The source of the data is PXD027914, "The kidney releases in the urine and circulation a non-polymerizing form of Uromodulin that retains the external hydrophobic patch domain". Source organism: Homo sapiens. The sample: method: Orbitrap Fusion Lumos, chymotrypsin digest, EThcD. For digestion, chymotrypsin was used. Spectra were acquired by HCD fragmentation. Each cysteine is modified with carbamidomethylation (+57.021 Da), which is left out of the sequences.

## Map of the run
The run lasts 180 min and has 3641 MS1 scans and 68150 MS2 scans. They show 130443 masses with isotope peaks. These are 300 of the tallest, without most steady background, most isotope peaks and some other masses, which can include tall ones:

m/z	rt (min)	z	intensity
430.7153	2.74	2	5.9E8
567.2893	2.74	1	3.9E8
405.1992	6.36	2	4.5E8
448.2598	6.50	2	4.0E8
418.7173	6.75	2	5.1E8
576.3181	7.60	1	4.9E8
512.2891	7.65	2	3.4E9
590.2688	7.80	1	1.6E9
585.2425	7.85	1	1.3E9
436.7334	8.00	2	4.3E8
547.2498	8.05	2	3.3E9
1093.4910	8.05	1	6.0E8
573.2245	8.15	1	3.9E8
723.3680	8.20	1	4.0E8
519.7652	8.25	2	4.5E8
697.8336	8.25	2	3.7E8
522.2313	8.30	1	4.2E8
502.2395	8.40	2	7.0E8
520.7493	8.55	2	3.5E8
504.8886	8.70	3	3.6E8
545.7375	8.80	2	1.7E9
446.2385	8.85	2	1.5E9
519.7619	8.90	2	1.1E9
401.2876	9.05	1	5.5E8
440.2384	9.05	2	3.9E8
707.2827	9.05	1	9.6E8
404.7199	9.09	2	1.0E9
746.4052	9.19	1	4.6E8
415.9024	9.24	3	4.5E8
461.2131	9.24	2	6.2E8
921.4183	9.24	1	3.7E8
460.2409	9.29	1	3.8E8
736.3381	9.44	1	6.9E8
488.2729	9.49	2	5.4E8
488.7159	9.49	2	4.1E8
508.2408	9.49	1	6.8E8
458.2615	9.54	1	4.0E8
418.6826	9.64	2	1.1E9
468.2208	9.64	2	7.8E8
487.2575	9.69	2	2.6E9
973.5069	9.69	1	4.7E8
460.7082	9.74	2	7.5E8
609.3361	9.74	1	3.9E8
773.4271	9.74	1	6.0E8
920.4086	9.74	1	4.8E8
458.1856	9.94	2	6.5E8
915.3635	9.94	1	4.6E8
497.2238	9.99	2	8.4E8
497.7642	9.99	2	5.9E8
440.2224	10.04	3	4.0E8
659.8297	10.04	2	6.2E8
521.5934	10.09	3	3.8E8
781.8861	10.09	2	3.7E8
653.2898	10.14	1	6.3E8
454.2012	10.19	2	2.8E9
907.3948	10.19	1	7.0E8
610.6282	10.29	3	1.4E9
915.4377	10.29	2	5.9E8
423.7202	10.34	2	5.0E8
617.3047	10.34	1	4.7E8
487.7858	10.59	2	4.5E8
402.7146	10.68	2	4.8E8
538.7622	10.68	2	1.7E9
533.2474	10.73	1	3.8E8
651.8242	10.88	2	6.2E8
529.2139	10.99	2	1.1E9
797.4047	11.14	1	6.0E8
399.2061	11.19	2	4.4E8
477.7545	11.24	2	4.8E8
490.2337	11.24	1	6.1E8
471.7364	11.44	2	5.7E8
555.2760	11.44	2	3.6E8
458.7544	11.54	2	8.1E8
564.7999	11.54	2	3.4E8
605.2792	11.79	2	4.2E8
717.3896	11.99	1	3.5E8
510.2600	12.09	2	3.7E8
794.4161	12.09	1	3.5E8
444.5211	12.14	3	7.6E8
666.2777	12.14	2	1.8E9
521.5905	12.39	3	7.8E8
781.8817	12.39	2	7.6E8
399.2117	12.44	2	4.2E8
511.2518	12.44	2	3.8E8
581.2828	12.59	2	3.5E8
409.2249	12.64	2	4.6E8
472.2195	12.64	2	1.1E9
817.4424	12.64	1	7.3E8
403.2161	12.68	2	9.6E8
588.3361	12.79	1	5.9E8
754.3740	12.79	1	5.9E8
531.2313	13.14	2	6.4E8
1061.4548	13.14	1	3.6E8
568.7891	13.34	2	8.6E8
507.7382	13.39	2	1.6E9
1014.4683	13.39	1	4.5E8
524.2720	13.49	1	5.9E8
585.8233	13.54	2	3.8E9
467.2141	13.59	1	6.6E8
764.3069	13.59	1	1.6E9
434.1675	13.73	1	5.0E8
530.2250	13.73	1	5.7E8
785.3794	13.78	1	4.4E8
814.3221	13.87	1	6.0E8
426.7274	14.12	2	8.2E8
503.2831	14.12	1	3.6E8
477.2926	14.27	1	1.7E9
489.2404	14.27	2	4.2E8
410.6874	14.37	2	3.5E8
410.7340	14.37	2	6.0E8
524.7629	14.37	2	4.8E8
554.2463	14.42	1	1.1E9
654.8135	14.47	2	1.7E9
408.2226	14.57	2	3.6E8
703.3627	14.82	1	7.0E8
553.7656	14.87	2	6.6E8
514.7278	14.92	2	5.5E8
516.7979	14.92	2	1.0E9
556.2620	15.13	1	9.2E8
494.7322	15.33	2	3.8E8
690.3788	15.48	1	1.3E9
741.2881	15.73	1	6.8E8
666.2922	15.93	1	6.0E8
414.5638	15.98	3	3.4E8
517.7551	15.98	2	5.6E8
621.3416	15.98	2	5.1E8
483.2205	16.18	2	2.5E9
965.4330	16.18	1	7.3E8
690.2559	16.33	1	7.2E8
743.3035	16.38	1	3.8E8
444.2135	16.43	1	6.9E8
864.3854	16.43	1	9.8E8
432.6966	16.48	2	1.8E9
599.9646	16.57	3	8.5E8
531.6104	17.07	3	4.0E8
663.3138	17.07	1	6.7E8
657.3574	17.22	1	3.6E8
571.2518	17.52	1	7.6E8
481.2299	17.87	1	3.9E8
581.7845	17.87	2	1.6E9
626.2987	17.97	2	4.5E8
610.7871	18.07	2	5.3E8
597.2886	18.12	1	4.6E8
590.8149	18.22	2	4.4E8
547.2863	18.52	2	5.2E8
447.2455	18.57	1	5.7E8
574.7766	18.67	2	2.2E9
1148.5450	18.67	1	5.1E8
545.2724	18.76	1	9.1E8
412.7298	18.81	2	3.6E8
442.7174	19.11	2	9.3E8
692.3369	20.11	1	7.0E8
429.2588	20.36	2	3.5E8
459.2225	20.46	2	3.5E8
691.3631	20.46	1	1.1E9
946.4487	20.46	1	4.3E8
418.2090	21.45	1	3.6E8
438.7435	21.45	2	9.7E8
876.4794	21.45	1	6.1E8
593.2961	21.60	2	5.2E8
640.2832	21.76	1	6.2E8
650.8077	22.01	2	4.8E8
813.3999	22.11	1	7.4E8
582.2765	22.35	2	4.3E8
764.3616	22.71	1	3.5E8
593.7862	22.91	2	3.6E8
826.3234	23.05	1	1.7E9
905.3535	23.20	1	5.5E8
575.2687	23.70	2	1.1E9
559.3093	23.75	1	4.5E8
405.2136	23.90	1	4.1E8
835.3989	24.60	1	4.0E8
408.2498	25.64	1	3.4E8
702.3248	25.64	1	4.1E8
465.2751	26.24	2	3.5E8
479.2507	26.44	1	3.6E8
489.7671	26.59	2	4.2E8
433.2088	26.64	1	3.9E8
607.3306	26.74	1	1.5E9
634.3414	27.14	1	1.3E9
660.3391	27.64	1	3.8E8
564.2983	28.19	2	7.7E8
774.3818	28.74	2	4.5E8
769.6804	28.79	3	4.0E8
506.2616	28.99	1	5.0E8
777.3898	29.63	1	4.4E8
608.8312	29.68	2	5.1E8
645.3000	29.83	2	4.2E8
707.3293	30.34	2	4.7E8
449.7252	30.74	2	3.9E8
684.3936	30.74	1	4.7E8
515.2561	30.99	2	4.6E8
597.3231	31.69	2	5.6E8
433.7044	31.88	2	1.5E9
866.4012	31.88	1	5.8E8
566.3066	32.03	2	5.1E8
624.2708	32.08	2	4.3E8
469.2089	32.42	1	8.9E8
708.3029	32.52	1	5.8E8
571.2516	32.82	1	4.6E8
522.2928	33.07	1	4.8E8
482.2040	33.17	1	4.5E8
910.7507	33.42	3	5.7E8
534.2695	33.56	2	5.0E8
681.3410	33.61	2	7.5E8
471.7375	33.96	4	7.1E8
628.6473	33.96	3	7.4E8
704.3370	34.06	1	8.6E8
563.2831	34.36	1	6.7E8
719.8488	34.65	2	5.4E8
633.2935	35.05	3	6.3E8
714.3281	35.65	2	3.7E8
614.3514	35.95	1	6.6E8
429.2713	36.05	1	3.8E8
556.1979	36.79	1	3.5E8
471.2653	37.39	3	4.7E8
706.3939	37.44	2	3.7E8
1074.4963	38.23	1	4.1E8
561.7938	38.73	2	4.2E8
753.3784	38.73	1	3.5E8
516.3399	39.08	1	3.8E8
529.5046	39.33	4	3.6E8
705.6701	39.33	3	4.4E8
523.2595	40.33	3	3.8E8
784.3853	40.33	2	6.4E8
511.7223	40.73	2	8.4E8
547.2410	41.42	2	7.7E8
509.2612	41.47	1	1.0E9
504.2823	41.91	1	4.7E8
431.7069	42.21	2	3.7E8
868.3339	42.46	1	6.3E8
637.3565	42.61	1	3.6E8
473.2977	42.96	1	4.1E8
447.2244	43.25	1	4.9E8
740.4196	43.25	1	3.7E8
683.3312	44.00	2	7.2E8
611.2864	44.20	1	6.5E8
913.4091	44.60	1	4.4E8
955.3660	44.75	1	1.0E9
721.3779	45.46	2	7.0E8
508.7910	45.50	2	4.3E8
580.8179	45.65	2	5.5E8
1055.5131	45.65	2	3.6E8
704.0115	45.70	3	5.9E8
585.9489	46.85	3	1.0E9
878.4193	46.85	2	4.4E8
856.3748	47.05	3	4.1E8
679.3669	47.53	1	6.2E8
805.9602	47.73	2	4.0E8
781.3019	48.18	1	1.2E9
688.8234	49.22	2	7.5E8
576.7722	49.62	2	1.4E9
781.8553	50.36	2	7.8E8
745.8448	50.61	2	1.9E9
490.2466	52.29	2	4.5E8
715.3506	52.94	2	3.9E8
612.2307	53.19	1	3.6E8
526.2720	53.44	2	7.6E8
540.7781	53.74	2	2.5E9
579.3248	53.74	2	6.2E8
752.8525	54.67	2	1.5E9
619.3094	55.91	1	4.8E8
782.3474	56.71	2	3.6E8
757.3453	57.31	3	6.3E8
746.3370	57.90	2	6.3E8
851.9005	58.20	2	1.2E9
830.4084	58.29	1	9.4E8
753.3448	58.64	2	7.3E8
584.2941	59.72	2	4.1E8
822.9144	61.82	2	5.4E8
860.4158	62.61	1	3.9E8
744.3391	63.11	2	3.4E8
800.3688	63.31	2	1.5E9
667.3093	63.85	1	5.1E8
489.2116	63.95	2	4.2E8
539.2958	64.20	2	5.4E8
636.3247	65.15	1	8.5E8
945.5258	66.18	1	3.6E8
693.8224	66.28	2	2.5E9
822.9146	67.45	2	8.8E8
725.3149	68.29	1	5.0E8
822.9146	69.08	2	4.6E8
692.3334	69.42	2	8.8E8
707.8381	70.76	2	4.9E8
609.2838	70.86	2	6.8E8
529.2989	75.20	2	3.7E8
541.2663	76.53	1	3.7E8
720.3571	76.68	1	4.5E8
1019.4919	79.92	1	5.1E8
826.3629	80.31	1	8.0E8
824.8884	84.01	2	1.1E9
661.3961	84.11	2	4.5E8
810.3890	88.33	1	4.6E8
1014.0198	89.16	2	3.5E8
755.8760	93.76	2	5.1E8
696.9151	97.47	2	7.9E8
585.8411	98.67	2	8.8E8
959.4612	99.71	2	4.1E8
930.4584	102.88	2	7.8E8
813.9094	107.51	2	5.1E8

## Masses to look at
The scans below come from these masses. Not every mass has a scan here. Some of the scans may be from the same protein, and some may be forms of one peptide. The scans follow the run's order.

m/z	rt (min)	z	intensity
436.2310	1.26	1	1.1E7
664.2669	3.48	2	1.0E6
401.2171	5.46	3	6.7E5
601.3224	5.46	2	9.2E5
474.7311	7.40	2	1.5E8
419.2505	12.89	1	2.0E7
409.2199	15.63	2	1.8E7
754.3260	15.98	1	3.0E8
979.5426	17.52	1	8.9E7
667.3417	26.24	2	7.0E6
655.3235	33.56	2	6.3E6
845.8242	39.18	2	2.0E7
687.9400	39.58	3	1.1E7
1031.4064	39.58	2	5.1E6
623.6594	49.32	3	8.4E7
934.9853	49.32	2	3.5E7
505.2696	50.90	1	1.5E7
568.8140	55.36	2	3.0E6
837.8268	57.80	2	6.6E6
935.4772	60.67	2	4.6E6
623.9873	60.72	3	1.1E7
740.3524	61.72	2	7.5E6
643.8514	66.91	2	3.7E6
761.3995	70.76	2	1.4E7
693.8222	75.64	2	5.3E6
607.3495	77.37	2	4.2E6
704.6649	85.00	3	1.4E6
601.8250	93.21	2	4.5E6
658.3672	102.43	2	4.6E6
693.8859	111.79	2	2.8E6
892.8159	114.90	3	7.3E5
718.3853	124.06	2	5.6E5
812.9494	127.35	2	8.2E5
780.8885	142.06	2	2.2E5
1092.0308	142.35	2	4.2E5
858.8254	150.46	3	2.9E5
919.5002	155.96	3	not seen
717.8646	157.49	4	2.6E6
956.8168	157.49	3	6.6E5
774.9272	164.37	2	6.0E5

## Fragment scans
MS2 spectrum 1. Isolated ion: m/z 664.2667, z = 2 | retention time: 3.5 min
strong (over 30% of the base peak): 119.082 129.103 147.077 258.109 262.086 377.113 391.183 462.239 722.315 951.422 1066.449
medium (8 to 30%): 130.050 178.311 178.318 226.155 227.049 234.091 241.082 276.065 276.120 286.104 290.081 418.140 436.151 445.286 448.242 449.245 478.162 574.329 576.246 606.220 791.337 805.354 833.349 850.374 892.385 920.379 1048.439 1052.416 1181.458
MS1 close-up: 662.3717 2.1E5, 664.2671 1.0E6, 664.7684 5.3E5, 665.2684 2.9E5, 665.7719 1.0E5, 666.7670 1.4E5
Peptide candidates:
  TCDTQKGTCEQ (confidence 99%)
Identified fragments:
y(1)-NH3	130.050
y(1)	147.077
a(2)	234.091
y(2)-H2O	258.109
b(2)	262.086
int(CD)	276.065
y(2)	276.120
int(CE)	290.081
b(3)	377.113
y(3)-H2O	418.140
y(3)	436.151
b(4)	478.162
b(5)	606.220
y(6)	722.315
b(7)	791.337
y(7)-NH3	833.349
y(7)	850.374
b(8)	892.385
y(8)	951.422
y(9)-H2O	1048.439
b(9)	1052.416
y(9)	1066.449
b(10)	1181.458

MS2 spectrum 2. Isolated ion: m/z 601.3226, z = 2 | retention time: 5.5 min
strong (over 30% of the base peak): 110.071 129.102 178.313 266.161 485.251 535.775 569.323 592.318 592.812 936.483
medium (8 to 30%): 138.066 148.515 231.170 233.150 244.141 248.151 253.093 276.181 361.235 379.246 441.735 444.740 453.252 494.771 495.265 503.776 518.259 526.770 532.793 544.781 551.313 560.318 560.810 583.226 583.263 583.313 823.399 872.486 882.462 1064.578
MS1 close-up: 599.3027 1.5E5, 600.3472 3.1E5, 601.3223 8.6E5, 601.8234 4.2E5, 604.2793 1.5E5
Peptide candidates:
  HKIKNM[Oxidation]NSTL (confidence 99%)
Identified fragments:
Imm-H	110.071
y(2)	233.150
b(2)-H2O	248.151
b(2)	266.161
b(3)-H2O	361.235
b(3)	379.246
b(7)^2	441.735
b(8)^2	485.251
b(9)-H2O^2	526.770
y(9)^2	532.793
b(9)^2	535.775
p-CH4SO^2	569.323
p-H2O^2	592.318
p-NH3^2	592.812
y(7)	823.399
y(8)-CH4SO	872.486
b(7)	882.462
y(8)	936.483
y(9)	1064.578

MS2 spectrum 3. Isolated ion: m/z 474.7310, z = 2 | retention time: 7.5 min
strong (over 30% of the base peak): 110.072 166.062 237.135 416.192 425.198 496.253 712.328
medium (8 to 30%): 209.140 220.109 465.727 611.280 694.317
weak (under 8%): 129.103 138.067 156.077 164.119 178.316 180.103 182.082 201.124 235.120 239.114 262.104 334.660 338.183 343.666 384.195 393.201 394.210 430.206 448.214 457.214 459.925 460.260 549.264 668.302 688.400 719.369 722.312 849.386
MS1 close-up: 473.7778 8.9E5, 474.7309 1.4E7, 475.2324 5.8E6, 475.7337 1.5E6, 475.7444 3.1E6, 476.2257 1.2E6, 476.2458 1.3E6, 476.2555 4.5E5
Peptide candidates:
  VHTGERSY (confidence 75%)
Identified fragments:
Imm-H	110.072
y(1)	182.082
a(2)	209.140
b(2)	237.135
int(HT)	239.114
b(3)	338.183
b(7)^2	384.195
y(7)-H2O^2	416.192
y(7)^2	425.198
int(GERS)	430.206
p-H2O^2	465.727
y(5)	611.280
y(6)-H2O	694.317
y(6)	712.328
y(7)	849.386

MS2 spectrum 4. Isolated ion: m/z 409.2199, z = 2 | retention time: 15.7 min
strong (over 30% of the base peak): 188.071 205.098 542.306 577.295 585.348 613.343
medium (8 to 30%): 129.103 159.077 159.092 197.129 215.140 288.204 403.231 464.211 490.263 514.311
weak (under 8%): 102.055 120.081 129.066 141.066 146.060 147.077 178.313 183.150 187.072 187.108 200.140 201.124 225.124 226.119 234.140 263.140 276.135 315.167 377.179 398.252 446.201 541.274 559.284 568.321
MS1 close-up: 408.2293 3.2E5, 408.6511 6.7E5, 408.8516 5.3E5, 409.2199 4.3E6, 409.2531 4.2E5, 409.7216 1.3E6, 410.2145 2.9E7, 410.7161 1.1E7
Peptide candidates:
  RLQSGAW (confidence 65%)
  ALRGSGAW (confidence 20%)
More than one peptide fits the precursor and some of the fragments.
Identified fragments (first sequence):
Imm-W	159.092
y(1)	205.098
b(4)-H2O^2	234.140
b(5)-NH3^2	263.140
y(2)	276.135
b(3)	398.252
a(5)	514.311
b(5)	542.306
a(6)	585.348
b(6)	613.343

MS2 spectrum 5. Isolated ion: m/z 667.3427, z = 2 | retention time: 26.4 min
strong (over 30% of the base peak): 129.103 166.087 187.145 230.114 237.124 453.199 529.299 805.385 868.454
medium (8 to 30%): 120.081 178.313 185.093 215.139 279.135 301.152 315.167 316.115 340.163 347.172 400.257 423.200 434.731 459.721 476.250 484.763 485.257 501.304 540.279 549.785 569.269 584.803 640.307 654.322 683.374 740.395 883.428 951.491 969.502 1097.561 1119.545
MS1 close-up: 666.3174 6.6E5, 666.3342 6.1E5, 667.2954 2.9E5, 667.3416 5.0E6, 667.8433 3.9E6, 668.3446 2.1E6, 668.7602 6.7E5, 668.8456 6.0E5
Peptide candidates:
  TLKGEPGGQTQAF (confidence 99%)
Identified fragments:
Imm-F	120.081
y(1)	166.087
a(2)	187.145
b(2)	215.139
int(QT)	230.114
y(2)	237.124
int(TQA)	301.152
int(KGE)	315.167
int(PGGQ)	340.163
y(3)-H2O	347.172
b(4)	400.257
b(9)^2	434.731
b(10)-H2O^2	476.250
b(10)^2	485.257
a(5)	501.304
b(5)	529.299
b(11)-H2O^2	540.279
int(PGGQTQ)	569.269
b(12)^2	584.803
b(7)	683.374
b(8)	740.395
y(8)	805.385
b(9)	868.454
b(10)-H2O	951.491
b(10)	969.502
b(11)	1097.561
y(11)	1119.545

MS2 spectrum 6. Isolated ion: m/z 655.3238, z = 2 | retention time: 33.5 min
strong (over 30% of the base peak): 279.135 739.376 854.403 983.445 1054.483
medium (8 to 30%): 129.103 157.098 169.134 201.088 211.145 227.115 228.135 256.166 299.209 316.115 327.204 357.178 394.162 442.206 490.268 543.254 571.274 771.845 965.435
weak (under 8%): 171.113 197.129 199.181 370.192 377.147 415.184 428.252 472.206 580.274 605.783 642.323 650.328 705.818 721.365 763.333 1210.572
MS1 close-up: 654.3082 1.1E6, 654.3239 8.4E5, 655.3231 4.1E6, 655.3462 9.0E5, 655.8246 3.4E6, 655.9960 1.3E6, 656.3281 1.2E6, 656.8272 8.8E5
Peptide candidates:
  VGVAEDPVTGSAHA (confidence 99%)
Identified fragments:
a(2)	129.103
b(2)	157.098
int(PV-CO)	169.134
int(VA)	171.113
int(PV)	197.129
int(AE)	201.088
y(2)	227.115
int(GVA)	228.135
b(3)	256.166
a(4)	299.209
int(AED)	316.115
b(4)	327.204
int(GVAE)	357.178
y(8)^2	370.192
int(VAED)	415.184
y(5)	442.206
y(6)	543.254
b(6)	571.274
y(7)	642.323
y(8)-H2O	721.365
y(8)	739.376
y(9)	854.403
y(10)-H2O	965.435
y(10)	983.445
y(11)	1054.483
y(13)	1210.572

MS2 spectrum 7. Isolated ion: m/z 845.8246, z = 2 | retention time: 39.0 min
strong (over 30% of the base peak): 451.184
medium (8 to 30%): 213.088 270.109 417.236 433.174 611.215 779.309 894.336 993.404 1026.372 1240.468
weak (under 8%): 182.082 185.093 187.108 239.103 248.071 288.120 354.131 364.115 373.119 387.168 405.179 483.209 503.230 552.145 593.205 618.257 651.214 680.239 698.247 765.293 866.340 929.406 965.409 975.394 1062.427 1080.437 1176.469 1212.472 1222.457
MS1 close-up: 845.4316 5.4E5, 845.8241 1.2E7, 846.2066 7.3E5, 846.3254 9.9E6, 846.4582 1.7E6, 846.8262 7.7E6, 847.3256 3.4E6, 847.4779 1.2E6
Peptide candidates:
  DVKCDM[Oxidation]EVSCPDGY (confidence 99%)
Identified fragments:
y(1)	182.082
int(PD-CO)	185.093
a(2)	187.108
int(PD)	213.088
y(2)	239.103
int(SC)	248.071
int(PDG)	270.109
y(3)	354.131
int(CPD)	373.119
y(4)-H2O	433.174
y(4)	451.184
b(4)	503.230
int(CDM[Oxidation]E)	552.145
y(5)-H2O	593.205
y(5)	611.215
b(5)	618.257
y(6)-H2O	680.239
y(6)	698.247
b(6)	765.293
y(7)-H2O	779.309
a(7)	866.340
b(7)	894.336
b(8)-CH4SO	929.406
a(8)	965.409
b(8)-H2O	975.394
b(8)	993.404
b(9)-H2O	1062.427
b(9)	1080.437
b(10)-CH4SO	1176.469
a(10)	1212.472
b(10)-H2O	1222.457
b(10)	1240.468

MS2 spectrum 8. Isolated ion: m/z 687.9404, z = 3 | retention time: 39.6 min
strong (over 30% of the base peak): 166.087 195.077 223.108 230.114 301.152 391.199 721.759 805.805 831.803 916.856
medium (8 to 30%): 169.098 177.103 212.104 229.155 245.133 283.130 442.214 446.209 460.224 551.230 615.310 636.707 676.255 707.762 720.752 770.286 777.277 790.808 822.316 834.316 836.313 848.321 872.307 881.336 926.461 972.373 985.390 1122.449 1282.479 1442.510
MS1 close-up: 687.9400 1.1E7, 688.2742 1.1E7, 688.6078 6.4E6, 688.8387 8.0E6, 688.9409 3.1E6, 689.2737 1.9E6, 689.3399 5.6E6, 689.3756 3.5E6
Peptide candidates:
  TQAVCCEDHIHCCPAGF (confidence 99%)
Identified fragments:
y(1)	166.087
int(PA)	169.098
b(2)-H2O	212.104
y(2)	223.108
b(2)	230.114
b(3)	301.152
y(4)	391.199
y(5)	551.230
y(13)^2	831.803
b(13)^2	836.313
y(7)	848.321
y(14)^2	881.336
y(15)^2	916.856
y(16)-NH3^2	972.373

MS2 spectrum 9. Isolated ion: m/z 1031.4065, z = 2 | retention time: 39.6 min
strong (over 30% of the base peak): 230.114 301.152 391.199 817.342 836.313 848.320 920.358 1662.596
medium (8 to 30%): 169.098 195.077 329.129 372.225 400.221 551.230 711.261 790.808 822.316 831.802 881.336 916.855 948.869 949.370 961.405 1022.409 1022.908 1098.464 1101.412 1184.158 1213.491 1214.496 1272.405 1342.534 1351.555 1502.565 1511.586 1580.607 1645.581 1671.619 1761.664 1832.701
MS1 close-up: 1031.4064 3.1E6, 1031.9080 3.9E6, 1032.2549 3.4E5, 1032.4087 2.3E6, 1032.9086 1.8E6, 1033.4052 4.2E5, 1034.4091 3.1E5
The same neutral mass as scan 8, in a different charge state and at about the same time. The peaks in common include scan 8's b(3), b(13)^2, y(4), y(5), y(7), y(13)^2, y(14)^2 and y(15)^2.
Peptide candidates:
  TQAVCCEDHIHCCPAGF (confidence 99%)
Identified fragments:
int(PA)	169.098
b(2)	230.114
b(3)	301.152
int(CPA)	329.129
a(4)	372.225
y(4)	391.199
b(4)	400.221
y(5)	551.230
y(6)	711.261
y(13)^2	831.802
b(13)^2	836.313
y(7)	848.320
y(14)^2	881.336
y(15)^2	916.855
b(15)^2	920.358
b(16)^2	948.869
b(16)^2 M+1	949.370
y(8)	961.405
p-H2O^2	1022.409
p-H2O^2 M+1	1022.908
y(9)	1098.464
b(9)	1101.412
y(10)	1213.491
b(10)	1214.496
y(11)	1342.534
b(11)	1351.555
y(12)	1502.565
b(12)	1511.586
y(13)	1662.596
b(13)	1671.619
y(14)	1761.664
y(15)	1832.701

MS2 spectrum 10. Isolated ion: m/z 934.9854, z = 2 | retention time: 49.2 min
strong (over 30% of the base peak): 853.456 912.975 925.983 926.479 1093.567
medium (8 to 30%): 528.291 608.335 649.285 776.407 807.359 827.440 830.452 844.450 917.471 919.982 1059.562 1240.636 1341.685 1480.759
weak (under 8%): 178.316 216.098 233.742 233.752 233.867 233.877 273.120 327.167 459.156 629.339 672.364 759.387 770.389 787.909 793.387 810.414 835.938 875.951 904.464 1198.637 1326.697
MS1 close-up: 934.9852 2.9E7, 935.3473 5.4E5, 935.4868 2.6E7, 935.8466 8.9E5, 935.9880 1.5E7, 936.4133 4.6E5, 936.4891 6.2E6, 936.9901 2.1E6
Peptide candidates:
  TNGVRTFPSVRQSSGLY (confidence 99%)
Identified fragments:
b(2)	216.098
b(3)	273.120
b(5)	528.291
b(11)^2	608.335
b(6)	629.339
b(12)^2	672.364
b(7)	776.407
b(15)^2	787.909
y(7)-NH3	793.387
y(7)	810.414
y(15)^2	827.440
b(16)-NH3^2	835.938
b(16)^2	844.450
y(16)-NH3^2	875.951
p-H2O^2	925.983
p-NH3^2	926.479
b(10)	1059.562
y(10)	1093.567
b(11)-NH3	1198.637
y(11)	1240.636
b(12)-NH3	1326.697
y(12)	1341.685
y(13)-NH3	1480.759

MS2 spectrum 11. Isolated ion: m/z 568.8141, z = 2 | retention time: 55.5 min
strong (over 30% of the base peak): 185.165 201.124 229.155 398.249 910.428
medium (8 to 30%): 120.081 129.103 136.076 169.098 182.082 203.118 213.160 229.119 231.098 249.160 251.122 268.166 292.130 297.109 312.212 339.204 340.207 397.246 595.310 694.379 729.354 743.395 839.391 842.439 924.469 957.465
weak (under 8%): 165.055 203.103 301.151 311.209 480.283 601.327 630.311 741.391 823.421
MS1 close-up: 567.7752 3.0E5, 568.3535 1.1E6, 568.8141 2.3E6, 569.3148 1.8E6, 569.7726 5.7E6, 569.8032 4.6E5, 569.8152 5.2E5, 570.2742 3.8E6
Peptide candidates:
  VLTEVDGKLY (confidence 99%)
Identified fragments:
Imm-Y	136.076
y(1)	182.082
a(2)	185.165
b(2)	213.160
int(DGK)	301.151
y(4)	480.283
y(5)	595.310
y(6)	694.379
y(7)	823.421
y(8)	924.469

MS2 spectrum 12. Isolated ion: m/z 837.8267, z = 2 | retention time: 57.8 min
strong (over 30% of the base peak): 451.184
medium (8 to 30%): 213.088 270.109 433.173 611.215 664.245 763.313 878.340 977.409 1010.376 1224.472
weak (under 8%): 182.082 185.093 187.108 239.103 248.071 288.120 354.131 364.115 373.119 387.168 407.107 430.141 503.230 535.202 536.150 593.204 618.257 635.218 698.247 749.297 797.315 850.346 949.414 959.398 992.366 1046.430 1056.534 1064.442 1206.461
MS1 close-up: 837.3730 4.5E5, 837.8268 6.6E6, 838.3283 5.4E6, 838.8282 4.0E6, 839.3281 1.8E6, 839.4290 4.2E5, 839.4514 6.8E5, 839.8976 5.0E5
Relative to scan 7, the neutral mass is about 16.00 Da lighter. The peaks in common include that scan's b(4), b(5), y(1), y(2), y(3), y(4), y(5) and y(6). Shifted by that mass: scan 7's b(6) to 749.297, b(7) to 878.340, b(8) to 977.409, b(9) to 1064.442, b(10) to 1224.472.
Peptide candidates:
  DVKCDMEVSCPDGY (confidence 99%)
Identified fragments:
y(1)	182.082
int(PD-CO)	185.093
a(2)	187.108
int(PD)	213.088
y(2)	239.103
int(SC)	248.071
int(PDG)	270.109
y(3)	354.131
int(CPD)	373.119
int(CDM)	407.107
int(CPDG)	430.141
y(4)-H2O	433.173
y(4)	451.184
b(4)	503.230
int(KCDM)	535.202
int(CDME)	536.150
y(5)-H2O	593.204
y(5)	611.215
b(5)	618.257
y(6)	698.247
b(6)	749.297
y(7)	797.315
a(7)	850.346
b(7)	878.340
a(8)	949.414
b(8)-H2O	959.398
b(8)	977.409
b(9)-H2O	1046.430
b(9)	1064.442
b(10)-H2O	1206.461
b(10)	1224.472

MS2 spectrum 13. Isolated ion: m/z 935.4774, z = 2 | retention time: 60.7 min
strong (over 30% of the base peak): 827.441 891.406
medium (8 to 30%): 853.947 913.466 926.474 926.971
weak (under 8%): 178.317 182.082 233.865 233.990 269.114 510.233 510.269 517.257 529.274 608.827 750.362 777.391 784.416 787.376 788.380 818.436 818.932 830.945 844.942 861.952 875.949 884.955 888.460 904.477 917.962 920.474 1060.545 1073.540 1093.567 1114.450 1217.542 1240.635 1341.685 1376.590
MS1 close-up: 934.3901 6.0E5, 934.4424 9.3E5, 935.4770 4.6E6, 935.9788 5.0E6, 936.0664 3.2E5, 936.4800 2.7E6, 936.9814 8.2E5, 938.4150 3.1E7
Relative to scan 10, this peptide measures about 0.98 Da heavier. Recurring here: that scan's y(10), y(11), y(12) and y(15)^2. Shifted by that mass, divided by the ion's charge: scan 10's b(5) to 529.274, b(7) to 777.391, b(10) to 1060.545, b(11)^2 to 608.827, b(16)^2 to 844.942.
Peptide candidates:
  TN[Deamidated]GVRTFPSVRQSSGLY (confidence 99%)
Identified fragments:
y(1)	182.082
b(5)	529.274
b(11)^2	608.827
b(7)	777.391
y(15)-H2O^2	818.436
y(15)-NH3^2	818.932
y(15)^2	827.441
b(16)^2	844.942
y(16)-H2O^2	875.949
y(16)^2	884.955
p-H2O^2	926.474
p-NH3^2	926.971
b(10)	1060.545
y(10)	1093.567
y(11)	1240.635
y(12)	1341.685

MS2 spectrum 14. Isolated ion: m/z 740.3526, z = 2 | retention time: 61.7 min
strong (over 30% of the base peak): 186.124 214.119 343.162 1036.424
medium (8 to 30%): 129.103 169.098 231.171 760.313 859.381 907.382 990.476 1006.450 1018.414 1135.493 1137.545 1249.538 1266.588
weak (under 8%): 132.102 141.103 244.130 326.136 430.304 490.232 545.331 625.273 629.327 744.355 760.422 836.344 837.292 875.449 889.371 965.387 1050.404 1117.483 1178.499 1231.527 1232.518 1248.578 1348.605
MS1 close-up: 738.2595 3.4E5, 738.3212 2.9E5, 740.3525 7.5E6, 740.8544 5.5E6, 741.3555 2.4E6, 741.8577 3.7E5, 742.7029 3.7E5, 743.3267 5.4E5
Peptide candidates:
  NVEFDDSQDKAVL (confidence 99%)
Identified fragments:
y(1)	132.102
a(2)	186.124
b(2)	214.119
y(2)	231.171
int(DK)	244.130
b(3)-NH3	326.136
b(3)	343.162
y(4)	430.304
b(4)	490.232
y(5)	545.331
b(11)^2	625.273
y(7)	760.422
y(8)	875.449
y(9)	990.476
b(9)	1050.404
y(10)	1137.545
b(10)	1178.499
b(11)-H2O	1231.527
b(11)-NH3	1232.518
y(11)-H2O	1248.578
b(11)	1249.538
y(11)	1266.588
b(12)	1348.605

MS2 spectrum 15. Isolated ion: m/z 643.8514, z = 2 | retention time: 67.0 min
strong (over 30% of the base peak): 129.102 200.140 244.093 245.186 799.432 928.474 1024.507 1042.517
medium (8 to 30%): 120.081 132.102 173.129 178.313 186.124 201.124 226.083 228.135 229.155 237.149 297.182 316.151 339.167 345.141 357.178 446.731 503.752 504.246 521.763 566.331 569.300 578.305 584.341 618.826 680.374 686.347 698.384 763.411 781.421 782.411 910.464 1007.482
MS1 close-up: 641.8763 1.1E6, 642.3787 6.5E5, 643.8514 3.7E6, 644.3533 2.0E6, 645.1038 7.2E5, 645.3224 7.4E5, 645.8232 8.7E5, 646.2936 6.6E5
Peptide candidates:
  ENLKVNTENLL (confidence 99%)
Identified fragments:
y(1)	132.102
int(NL-CO)	200.140
b(2)-H2O	226.083
int(NL)	228.135
b(2)	244.093
y(2)	245.186
b(3)-H2O	339.167
int(NTE)	345.141
b(3)	357.178
b(9)^2	521.763
b(5)-H2O	566.331
b(10)-H2O^2	569.300
b(10)^2	578.305
b(5)	584.341
b(6)-H2O	680.374
b(6)	698.384
b(7)-H2O	781.421
b(7)-NH3	782.411
b(7)	799.432
b(8)-H2O	910.464
b(8)	928.474
b(9)-H2O	1024.507
b(9)	1042.517

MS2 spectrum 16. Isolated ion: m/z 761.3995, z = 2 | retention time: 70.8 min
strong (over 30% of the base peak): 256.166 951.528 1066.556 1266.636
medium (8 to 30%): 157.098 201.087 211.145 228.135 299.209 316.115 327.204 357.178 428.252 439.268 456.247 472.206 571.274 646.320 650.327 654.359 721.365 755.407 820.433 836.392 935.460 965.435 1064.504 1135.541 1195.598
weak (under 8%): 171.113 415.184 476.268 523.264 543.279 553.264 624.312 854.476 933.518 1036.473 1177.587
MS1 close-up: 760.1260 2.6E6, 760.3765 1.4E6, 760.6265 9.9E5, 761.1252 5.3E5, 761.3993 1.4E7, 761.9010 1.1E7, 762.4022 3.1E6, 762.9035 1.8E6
Relative to scan 6, the neutral mass is about 212.15 Da heavier. The peaks in common include scan 6's b(2), b(3), b(4) and b(6). Shifted by that mass: scan 6's y(2) to 439.268 (y(4) here), y(5) to 654.359 (y(7) here), y(6) to 755.407 (y(8) here), y(7) to 854.476 (y(9) here), y(8) to 951.528 (y(10) here).
Peptide candidates:
  VGVAEDPVTGSAHAVL (confidence 99%)
Identified fragments:
b(2)	157.098
int(VA)	171.113
int(AE)	201.087
int(GVA)	228.135
b(3)	256.166
a(4)	299.209
int(AED)	316.115
b(4)	327.204
int(GVAE)	357.178
int(VAED)	415.184
a(5)	428.252
y(4)	439.268
b(5)	456.247
y(10)^2	476.268
a(6)	543.279
b(6)-H2O	553.264
b(6)	571.274
b(14)^2	646.320
y(7)	654.359
y(8)	755.407
y(9)	854.476
y(10)-H2O	933.518
y(10)	951.528
y(11)	1066.556
y(12)-H2O	1177.587
y(12)	1195.598
y(13)	1266.636

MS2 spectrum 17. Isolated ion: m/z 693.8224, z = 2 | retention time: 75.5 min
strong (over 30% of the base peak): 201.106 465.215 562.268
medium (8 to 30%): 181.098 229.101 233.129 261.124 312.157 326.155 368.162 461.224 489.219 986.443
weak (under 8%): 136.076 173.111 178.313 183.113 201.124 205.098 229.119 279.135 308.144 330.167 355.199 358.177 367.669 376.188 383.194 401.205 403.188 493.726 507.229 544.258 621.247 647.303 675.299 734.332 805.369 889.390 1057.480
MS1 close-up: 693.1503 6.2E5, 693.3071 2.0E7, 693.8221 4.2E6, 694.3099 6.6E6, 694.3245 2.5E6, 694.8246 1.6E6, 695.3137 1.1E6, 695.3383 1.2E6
Peptide candidates: none found

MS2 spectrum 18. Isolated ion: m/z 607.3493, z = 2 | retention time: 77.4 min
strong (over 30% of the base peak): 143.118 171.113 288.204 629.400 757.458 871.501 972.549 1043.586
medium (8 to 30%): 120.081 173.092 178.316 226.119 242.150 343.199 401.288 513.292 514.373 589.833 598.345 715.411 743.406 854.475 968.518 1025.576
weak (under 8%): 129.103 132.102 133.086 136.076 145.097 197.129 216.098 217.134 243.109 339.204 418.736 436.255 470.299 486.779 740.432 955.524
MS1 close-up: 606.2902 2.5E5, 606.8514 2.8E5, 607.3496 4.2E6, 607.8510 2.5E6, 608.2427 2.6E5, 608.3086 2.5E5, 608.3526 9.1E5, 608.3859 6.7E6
Peptide candidates:
  GIATNQDLIRL (confidence 99%)
Identified fragments:
y(1)	132.102
a(2)	143.118
int(AT-CO)	145.097
b(2)	171.113
int(AT)	173.092
int(TN)	216.098
b(3)	242.150
int(NQ)	243.109
y(2)	288.204
b(4)	343.199
y(3)	401.288
y(7)^2	436.255
y(8)^2	486.779
y(9)-H2O^2	513.292
y(4)	514.373
p-H2O^2	598.345
y(5)	629.400
y(6)-NH3	740.432
y(6)	757.458
y(7)-NH3	854.475
y(7)	871.501
y(8)-NH3	955.524
y(8)	972.549
y(9)-H2O	1025.576
y(9)	1043.586

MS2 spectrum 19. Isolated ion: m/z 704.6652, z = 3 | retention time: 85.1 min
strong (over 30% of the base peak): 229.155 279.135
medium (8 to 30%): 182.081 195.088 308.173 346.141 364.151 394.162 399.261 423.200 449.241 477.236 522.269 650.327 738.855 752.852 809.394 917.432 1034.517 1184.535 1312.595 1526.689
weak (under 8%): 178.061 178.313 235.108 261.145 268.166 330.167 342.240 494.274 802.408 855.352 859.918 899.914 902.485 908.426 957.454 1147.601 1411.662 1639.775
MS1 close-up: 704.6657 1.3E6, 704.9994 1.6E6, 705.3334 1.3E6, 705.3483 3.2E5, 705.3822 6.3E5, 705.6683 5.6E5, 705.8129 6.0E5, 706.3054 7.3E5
Peptide candidates:
  GHLDVQPADRGDGWLTDPY (confidence 99%)
Identified fragments:
y(1)	182.081
b(2)	195.088
y(2)	279.135
b(3)	308.173
int(LTD)	330.167
y(3)	394.162
b(4)	423.200
a(5)	494.274
b(5)	522.269
b(6)	650.327
b(14)^2	752.852
b(15)^2	809.394
b(16)^2	859.918
b(17)-H2O^2	908.426
b(17)^2	917.432

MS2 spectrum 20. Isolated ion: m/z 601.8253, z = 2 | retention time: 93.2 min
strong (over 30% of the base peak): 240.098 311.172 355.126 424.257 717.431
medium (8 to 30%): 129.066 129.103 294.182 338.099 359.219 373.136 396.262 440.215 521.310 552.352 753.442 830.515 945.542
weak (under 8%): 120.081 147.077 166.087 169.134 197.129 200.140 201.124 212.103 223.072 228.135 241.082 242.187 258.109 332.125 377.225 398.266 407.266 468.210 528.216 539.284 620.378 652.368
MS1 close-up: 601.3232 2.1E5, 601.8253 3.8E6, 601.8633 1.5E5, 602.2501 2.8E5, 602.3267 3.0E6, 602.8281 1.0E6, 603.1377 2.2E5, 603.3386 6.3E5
Peptide candidates:
  EQDLPVNIKF (confidence 99%)
Identified fragments:
Imm-F	120.081
y(1)	166.087
int(PV-CO)	169.134
int(PV)	197.129
int(NI-CO)	200.140
int(NI)	228.135
b(2)-H2O	240.098
b(2)-NH3	241.082
int(IK)	242.187
b(2)	258.109
y(2)	294.182
int(PVN)	311.172
b(3)-H2O	355.126
y(6)^2	359.219
b(3)	373.136
y(3)	407.266
int(LPVN)	424.257
b(4)-H2O	468.210
y(4)	521.310
int(PVNIK)	552.352
y(5)	620.378
y(6)	717.431
y(7)	830.515
y(8)	945.542

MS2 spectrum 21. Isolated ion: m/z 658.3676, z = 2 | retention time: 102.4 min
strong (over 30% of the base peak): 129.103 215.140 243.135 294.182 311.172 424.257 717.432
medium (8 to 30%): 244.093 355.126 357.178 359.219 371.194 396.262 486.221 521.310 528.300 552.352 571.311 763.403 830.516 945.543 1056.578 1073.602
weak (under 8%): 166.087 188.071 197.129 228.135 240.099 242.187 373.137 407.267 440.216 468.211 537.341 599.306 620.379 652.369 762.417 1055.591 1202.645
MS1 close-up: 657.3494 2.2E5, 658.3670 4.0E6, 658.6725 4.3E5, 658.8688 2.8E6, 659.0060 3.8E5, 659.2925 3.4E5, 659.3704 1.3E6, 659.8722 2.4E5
Compared with scan 20, this peptide measures about 113.08 Da heavier. Recurring here: that scan's y(2), y(3), y(4), y(5), y(6), y(6)^2, y(7) and y(8). Shifted by that mass: that scan's b(2) to 371.194 (b(3) here), b(3) to 486.221 (b(4) here).
Peptide candidates:
  LEQDLPVNIKF (confidence 99%)
Identified fragments:
y(1)	166.087
int(PV)	197.129
a(2)	215.140
int(NI)	228.135
int(IK)	242.187
b(2)	243.135
int(QD)	244.093
y(2)	294.182
int(PVN)	311.172
int(EQD-H2O)	355.126
int(QDL)	357.178
y(6)^2	359.219
b(3)	371.194
int(EQD)	373.137
y(3)	407.267
int(LPVN)	424.257
b(4)-H2O	468.211
b(4)	486.221
y(4)	521.310
y(9)-H2O^2	528.300
int(PVNIK)	552.352
a(5)	571.311
b(5)	599.306
y(5)	620.379
y(6)	717.432
y(7)	830.516
y(8)	945.543
y(9)-H2O	1055.591
y(9)-NH3	1056.578
y(9)	1073.602
y(10)	1202.645

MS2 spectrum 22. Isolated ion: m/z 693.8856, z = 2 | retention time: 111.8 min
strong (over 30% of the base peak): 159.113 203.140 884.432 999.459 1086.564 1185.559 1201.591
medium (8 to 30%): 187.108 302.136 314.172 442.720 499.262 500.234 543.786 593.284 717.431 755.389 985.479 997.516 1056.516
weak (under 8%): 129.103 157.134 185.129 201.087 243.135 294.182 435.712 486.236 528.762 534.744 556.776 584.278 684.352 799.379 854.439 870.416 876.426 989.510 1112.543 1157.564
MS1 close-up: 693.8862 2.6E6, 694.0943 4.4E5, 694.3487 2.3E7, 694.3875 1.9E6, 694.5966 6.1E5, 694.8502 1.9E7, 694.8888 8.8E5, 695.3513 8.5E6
Compared with scan 21, the neutral mass is about 71.04 Da heavier. Shared peaks include that scan's y(2) and y(6). Shifted by that mass: that scan's b(2) to 314.172 (b(3) here).
Peptide candidates:
  ALEQDLPVNIKF (confidence 50%)
Identified fragments:
a(2)	157.134
b(2)	185.129
y(2)	294.182
b(3)	314.172
y(6)	717.431

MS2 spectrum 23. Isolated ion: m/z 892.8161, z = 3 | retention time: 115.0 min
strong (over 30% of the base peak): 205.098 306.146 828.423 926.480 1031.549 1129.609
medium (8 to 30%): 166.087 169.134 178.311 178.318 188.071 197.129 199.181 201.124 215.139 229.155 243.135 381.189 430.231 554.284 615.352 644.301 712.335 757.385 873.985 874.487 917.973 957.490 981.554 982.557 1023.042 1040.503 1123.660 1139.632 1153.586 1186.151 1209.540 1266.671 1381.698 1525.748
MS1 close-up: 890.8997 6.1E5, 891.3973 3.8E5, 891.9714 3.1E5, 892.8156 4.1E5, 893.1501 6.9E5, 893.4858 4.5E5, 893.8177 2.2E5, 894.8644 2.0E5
Peptide candidates:
  KVQVGQRVDIPCNAQGTPLPVITW (confidence 90%)
Identified fragments:
y(1)	205.098
y(2)	306.146
y(5)	615.352
b(17)-NH3^2	917.973
b(17)^2	926.480
b(19)-NH3^2	1023.042
b(19)^2	1031.549
b(10)	1123.660
b(21)^2	1129.609
b(22)^2	1186.151

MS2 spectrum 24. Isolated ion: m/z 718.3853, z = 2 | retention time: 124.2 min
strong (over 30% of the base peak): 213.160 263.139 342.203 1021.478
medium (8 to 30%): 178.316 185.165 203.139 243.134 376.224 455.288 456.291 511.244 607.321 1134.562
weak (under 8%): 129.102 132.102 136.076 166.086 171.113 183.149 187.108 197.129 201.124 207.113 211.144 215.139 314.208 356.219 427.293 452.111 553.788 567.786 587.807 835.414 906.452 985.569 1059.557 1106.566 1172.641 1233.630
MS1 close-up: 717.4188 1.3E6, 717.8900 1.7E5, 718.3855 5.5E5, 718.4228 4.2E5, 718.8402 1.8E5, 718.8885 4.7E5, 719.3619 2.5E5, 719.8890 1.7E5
Peptide candidates:
  GGILHEPMADLVAL (confidence 99%)
Identified fragments:
y(1)	132.102
y(2)	203.139
b(10)^2	511.244
b(11)^2	567.786
b(6)	607.321
b(8)	835.414
b(9)	906.452
b(10)	1021.478
a(11)	1106.566
b(11)	1134.562
b(12)	1233.630

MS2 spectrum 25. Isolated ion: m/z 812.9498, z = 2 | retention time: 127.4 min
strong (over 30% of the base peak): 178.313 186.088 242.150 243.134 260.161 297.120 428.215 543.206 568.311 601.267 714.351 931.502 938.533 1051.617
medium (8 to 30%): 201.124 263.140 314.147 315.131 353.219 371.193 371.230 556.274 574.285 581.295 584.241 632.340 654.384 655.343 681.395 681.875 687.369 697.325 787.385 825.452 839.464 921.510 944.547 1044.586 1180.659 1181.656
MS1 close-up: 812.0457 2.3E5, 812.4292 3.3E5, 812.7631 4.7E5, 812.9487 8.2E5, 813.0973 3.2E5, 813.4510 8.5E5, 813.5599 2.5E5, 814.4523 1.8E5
Peptide candidates:
  IGISPSVANVIEGQQL (confidence 90%)
Identified fragments:
y(2)-H2O	242.150
y(2)-NH3	243.134
y(2)	260.161
int(EGQ-H2O)	297.120
int(GQQ)	314.147
int(EGQ)	315.131
b(4)-H2O	353.219
y(3)-NH3	371.193
b(4)	371.230
y(4)-NH3	428.215
y(5)-H2O	556.274
int(PSVANV)	568.311
y(5)	574.285
b(7)	654.384
y(6)	687.369
b(9)	839.464
b(10)-NH3	921.510
b(10)	938.533
b(11)	1051.617
b(12)	1180.659
b(12) M+1	1181.656

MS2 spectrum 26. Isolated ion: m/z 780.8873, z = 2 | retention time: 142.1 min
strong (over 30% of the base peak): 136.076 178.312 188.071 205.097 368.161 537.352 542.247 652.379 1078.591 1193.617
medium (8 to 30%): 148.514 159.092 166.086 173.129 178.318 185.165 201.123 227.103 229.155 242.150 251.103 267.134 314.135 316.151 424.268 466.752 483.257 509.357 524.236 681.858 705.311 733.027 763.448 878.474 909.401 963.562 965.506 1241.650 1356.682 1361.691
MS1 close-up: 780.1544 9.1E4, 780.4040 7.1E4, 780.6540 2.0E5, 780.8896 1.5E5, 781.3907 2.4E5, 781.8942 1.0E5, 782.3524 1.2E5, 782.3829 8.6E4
Peptide candidates:
  DPRGLLPESLDYW (confidence 99%)
Identified fragments:
Imm-Y	136.076
Imm-W	159.092
int(SL-CO)	173.129
int(SL)	201.123
y(1)	205.097
int(PE)	227.103
int(PES)	314.135
int(SLD)	316.151
y(2)	368.161
int(PRGL)	424.268
b(9)^2	483.257
int(PRGLL)	537.352
int(PESLD)	542.247
b(6)	652.379
int(PESLDY)	705.311
b(8)	878.474
y(7)	909.401
b(9)	965.506
b(10)	1078.591
b(11)	1193.617
b(12)	1356.682

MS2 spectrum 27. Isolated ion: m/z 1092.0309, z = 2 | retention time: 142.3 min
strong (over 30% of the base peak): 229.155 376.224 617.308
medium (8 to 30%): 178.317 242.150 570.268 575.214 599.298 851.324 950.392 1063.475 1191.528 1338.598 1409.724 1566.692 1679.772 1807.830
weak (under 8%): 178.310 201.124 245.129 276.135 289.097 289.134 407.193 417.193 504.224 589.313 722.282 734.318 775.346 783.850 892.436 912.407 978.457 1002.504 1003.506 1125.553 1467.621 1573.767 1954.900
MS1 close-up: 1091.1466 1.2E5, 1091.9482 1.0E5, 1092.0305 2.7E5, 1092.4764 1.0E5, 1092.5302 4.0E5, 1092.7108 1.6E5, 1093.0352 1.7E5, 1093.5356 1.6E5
Peptide candidates:
  GACKSIPTCTDFEVIQFPL (confidence 99%)
Identified fragments:
int(SI)	201.124
y(2)	229.155
int(IQ)	242.150
int(FP)	245.129
int(QF)	276.135
b(3)	289.097
int(CK)	289.134
y(3)	376.224
b(4)	417.193
b(5)	504.224
int(PTCTD)	575.214
a(6)	589.313
b(6)-H2O	599.298
b(6)	617.308
int(PTCTDF)	722.282
b(13)^2	734.318
b(14)^2	783.850
b(13)	1467.621
b(14)	1566.692
b(15)	1679.772
b(16)	1807.830
b(17)	1954.900

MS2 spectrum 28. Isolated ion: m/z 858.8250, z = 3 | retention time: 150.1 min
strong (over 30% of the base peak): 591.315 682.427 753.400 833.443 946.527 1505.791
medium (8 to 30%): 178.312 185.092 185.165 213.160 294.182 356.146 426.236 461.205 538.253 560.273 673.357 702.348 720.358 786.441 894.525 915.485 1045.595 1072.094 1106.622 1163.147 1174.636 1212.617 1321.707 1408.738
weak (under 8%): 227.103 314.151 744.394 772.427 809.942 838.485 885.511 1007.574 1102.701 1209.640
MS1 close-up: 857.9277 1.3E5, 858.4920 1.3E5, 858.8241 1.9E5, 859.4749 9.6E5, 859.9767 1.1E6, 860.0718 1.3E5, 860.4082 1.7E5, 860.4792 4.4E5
Peptide candidates:
  DVRVLVPPIIKGANSDLPEEVTVL isolated at M+1 (confidence 60%)
Identified fragments:
y(2)-H2O	213.160
b(6)	682.427
b(17)-H2O^2	885.511
b(17)^2	894.525
y(18)^2	946.527
b(19)^2	1007.574
b(20)^2	1072.094
b(10)	1102.701
b(22)-H2O^2	1163.147

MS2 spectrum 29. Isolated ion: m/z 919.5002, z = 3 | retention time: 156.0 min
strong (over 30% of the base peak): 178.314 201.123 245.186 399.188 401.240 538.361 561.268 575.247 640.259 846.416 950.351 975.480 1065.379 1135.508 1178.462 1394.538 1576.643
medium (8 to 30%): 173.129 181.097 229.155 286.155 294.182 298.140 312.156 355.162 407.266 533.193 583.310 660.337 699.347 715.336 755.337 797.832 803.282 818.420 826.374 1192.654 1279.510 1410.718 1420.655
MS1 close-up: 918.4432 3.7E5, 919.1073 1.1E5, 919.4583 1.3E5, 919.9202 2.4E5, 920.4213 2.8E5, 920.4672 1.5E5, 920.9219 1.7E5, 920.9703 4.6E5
Peptide candidates:
  GARVASVDMGPQQLPDGQSLPIPPVIL isolated at M+1 (confidence 60%)
Identified fragments:
y(2)	245.186
y(5)	538.361
b(14)	1410.718

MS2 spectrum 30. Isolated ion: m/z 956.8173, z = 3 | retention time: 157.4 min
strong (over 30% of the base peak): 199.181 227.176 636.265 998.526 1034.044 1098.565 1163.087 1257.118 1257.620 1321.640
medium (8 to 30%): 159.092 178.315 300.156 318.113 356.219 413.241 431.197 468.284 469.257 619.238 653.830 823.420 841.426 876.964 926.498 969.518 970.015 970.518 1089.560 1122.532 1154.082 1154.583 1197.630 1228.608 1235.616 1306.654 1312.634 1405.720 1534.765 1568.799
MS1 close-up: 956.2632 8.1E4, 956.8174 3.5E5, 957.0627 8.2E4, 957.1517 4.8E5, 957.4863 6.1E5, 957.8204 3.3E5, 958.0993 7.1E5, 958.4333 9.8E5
Peptide candidates:
  IIEGMEEAGSVALEELVEKEKDRFF (confidence 99%)
Identified fragments:
a(2)	199.181
b(2)	227.176
int(IEG)	300.156
int(EGM)	318.113
b(3)	356.219
b(4)	413.241
int(IEGM)	431.197
y(3)	469.257
y(6)-H2O	823.420
y(6)	841.426
y(14)^2	876.964
y(15)^2	926.498
y(7)	969.518
y(16)^2	970.015
y(16)^2 M+1	970.518
y(17)^2	998.526
y(18)^2	1034.044
y(19)-H2O^2	1089.560
y(8)	1098.565
y(20)-H2O^2	1154.082
y(20)-NH3^2	1154.583
y(20)^2	1163.087
y(9)	1197.630
y(21)^2	1228.608
y(22)^2	1257.118
y(22)^2 M+1	1257.620
y(23)-H2O^2	1312.634
y(23)^2	1321.640
y(12)	1568.799

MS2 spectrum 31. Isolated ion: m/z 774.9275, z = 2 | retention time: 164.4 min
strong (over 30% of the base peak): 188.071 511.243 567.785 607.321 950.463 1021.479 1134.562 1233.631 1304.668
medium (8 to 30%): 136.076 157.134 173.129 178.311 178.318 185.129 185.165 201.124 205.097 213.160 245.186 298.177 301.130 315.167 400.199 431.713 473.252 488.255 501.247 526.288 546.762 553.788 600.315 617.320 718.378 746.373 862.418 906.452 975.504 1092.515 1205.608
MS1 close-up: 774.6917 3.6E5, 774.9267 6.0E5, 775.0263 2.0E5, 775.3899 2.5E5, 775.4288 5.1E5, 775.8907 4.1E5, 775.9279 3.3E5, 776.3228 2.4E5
Against scan 24, this peptide measures about 113.08 Da heavier. Recurring here: that scan's b(6), b(9), b(10), b(10)^2, b(11), b(11)^2 and b(12). Shifted by that mass: that scan's y(1) to 245.186 (y(2) here).
Peptide candidates:
  GGILHEPMADLVALL (confidence 90%)
Identified fragments:
int(AL-CO)	157.134
int(AL)	185.129
int(LV-CO)	185.165
int(LV)	213.160
y(2)	245.186
b(10)^2	511.243
b(11)^2	567.785
b(6)	607.321
b(12)^2	617.320
b(9)	906.452
b(10)	1021.479
b(11)	1134.562
b(12)	1233.631
b(13)	1304.668

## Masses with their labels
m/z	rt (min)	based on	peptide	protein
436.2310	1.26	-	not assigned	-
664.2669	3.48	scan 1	TCDTQKGTCEQ	GRN
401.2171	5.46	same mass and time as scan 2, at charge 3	HKIKNM[Oxidation]NSTL	PBLD
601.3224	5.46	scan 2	HKIKNM[Oxidation]NSTL	PBLD
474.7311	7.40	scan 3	VHTGERSY (uncertain)	-
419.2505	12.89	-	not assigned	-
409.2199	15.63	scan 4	RLQSGAW (uncertain)	GRN, if the peptide is right
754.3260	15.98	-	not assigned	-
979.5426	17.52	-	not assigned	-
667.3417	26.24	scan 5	TLKGEPGGQTQAF	PBLD
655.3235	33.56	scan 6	VGVAEDPVTGSAHA	PBLD
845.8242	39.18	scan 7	DVKCDM[Oxidation]EVSCPDGY	GRN
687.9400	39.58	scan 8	TQAVCCEDHIHCCPAGF	GRN
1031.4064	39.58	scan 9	TQAVCCEDHIHCCPAGF	GRN
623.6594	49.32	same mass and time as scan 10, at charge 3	TNGVRTFPSVRQSSGLY	-
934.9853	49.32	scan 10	TNGVRTFPSVRQSSGLY	-
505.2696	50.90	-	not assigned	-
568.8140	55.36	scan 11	VLTEVDGKLY	CNDP1
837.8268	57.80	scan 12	DVKCDMEVSCPDGY	GRN
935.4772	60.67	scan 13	TN[Deamidated]GVRTFPSVRQSSGLY	-
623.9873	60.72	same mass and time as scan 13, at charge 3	TN[Deamidated]GVRTFPSVRQSSGLY	-
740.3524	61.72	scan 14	NVEFDDSQDKAVL	CA2
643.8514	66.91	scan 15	ENLKVNTENLL	PBLD
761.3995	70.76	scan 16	VGVAEDPVTGSAHAVL	PBLD
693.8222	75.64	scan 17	not assigned	-
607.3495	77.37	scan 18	GIATNQDLIRL	HMCN1
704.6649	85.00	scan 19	GHLDVQPADRGDGWLTDPY	CNDP1
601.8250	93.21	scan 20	EQDLPVNIKF	CNDP1
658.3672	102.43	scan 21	LEQDLPVNIKF	CNDP1
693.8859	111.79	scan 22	ALEQDLPVNIKF (uncertain)	CNDP1, if the peptide is right
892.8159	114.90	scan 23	KVQVGQRVDIPCNAQGTPLPVITW	HMCN1
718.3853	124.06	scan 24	GGILHEPMADLVAL	CNDP1
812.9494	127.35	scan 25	IGISPSVANVIEGQQL	HMCN1
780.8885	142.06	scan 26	DPRGLLPESLDYW	CA2
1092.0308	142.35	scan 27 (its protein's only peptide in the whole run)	GACKSIPTCTDFEVIQFPL	SPARCL1 (rests on one peptide)
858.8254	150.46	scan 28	DVRVLVPPIIKGANSDLPEEVTVL isolated at M+1 (uncertain)	HMCN1, if the peptide is right
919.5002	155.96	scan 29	GARVASVDMGPQQLPDGQSLPIPPVIL isolated at M+1 (uncertain)	CNDP1, if the peptide is right
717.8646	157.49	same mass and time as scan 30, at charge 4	IIEGMEEAGSVALEELVEKEKDRFF	CNDP1
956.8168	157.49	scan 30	IIEGMEEAGSVALEELVEKEKDRFF	CNDP1
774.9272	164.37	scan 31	GGILHEPMADLVALL	CNDP1

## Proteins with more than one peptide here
- Scans 1, 7, 8, 9 and 12: 3 peptides of Progranulin (GRN, P28799). These scans cover residues 281-294 and 310-337 of its 593 residues. Scan 4 may belong here too.
- Scans 2, 5, 6, 15 and 16: 5 peptides of Phenazine biosynthesis-like domain-containing protein (PBLD, P30039). These scans cover residues 92-101, 175-185, 199-211 and 222-237 of its 288 residues.
- Scans 11, 19, 20, 21, 24, 30 and 31: 7 peptides of Beta-Ala-His dipeptidase (CNDP1, Q96KN2). These scans cover residues 131-159, 183-218 and 266-280 of its 507 residues. Scans 22 and 29 may belong here too.
- Scans 14 and 26: 2 peptides of Carbonic anhydrase 2 (CA2, P00918). These scans cover residues 67-79 and 179-191 of its 260 residues.
- Scans 18, 23 and 25: 3 peptides of Hemicentin-1 (HMCN1, Q96RW7). These scans cover residues 892-907, 1181-1204 and 5544-5554 of its 5635 residues. Scan 28 may belong here too.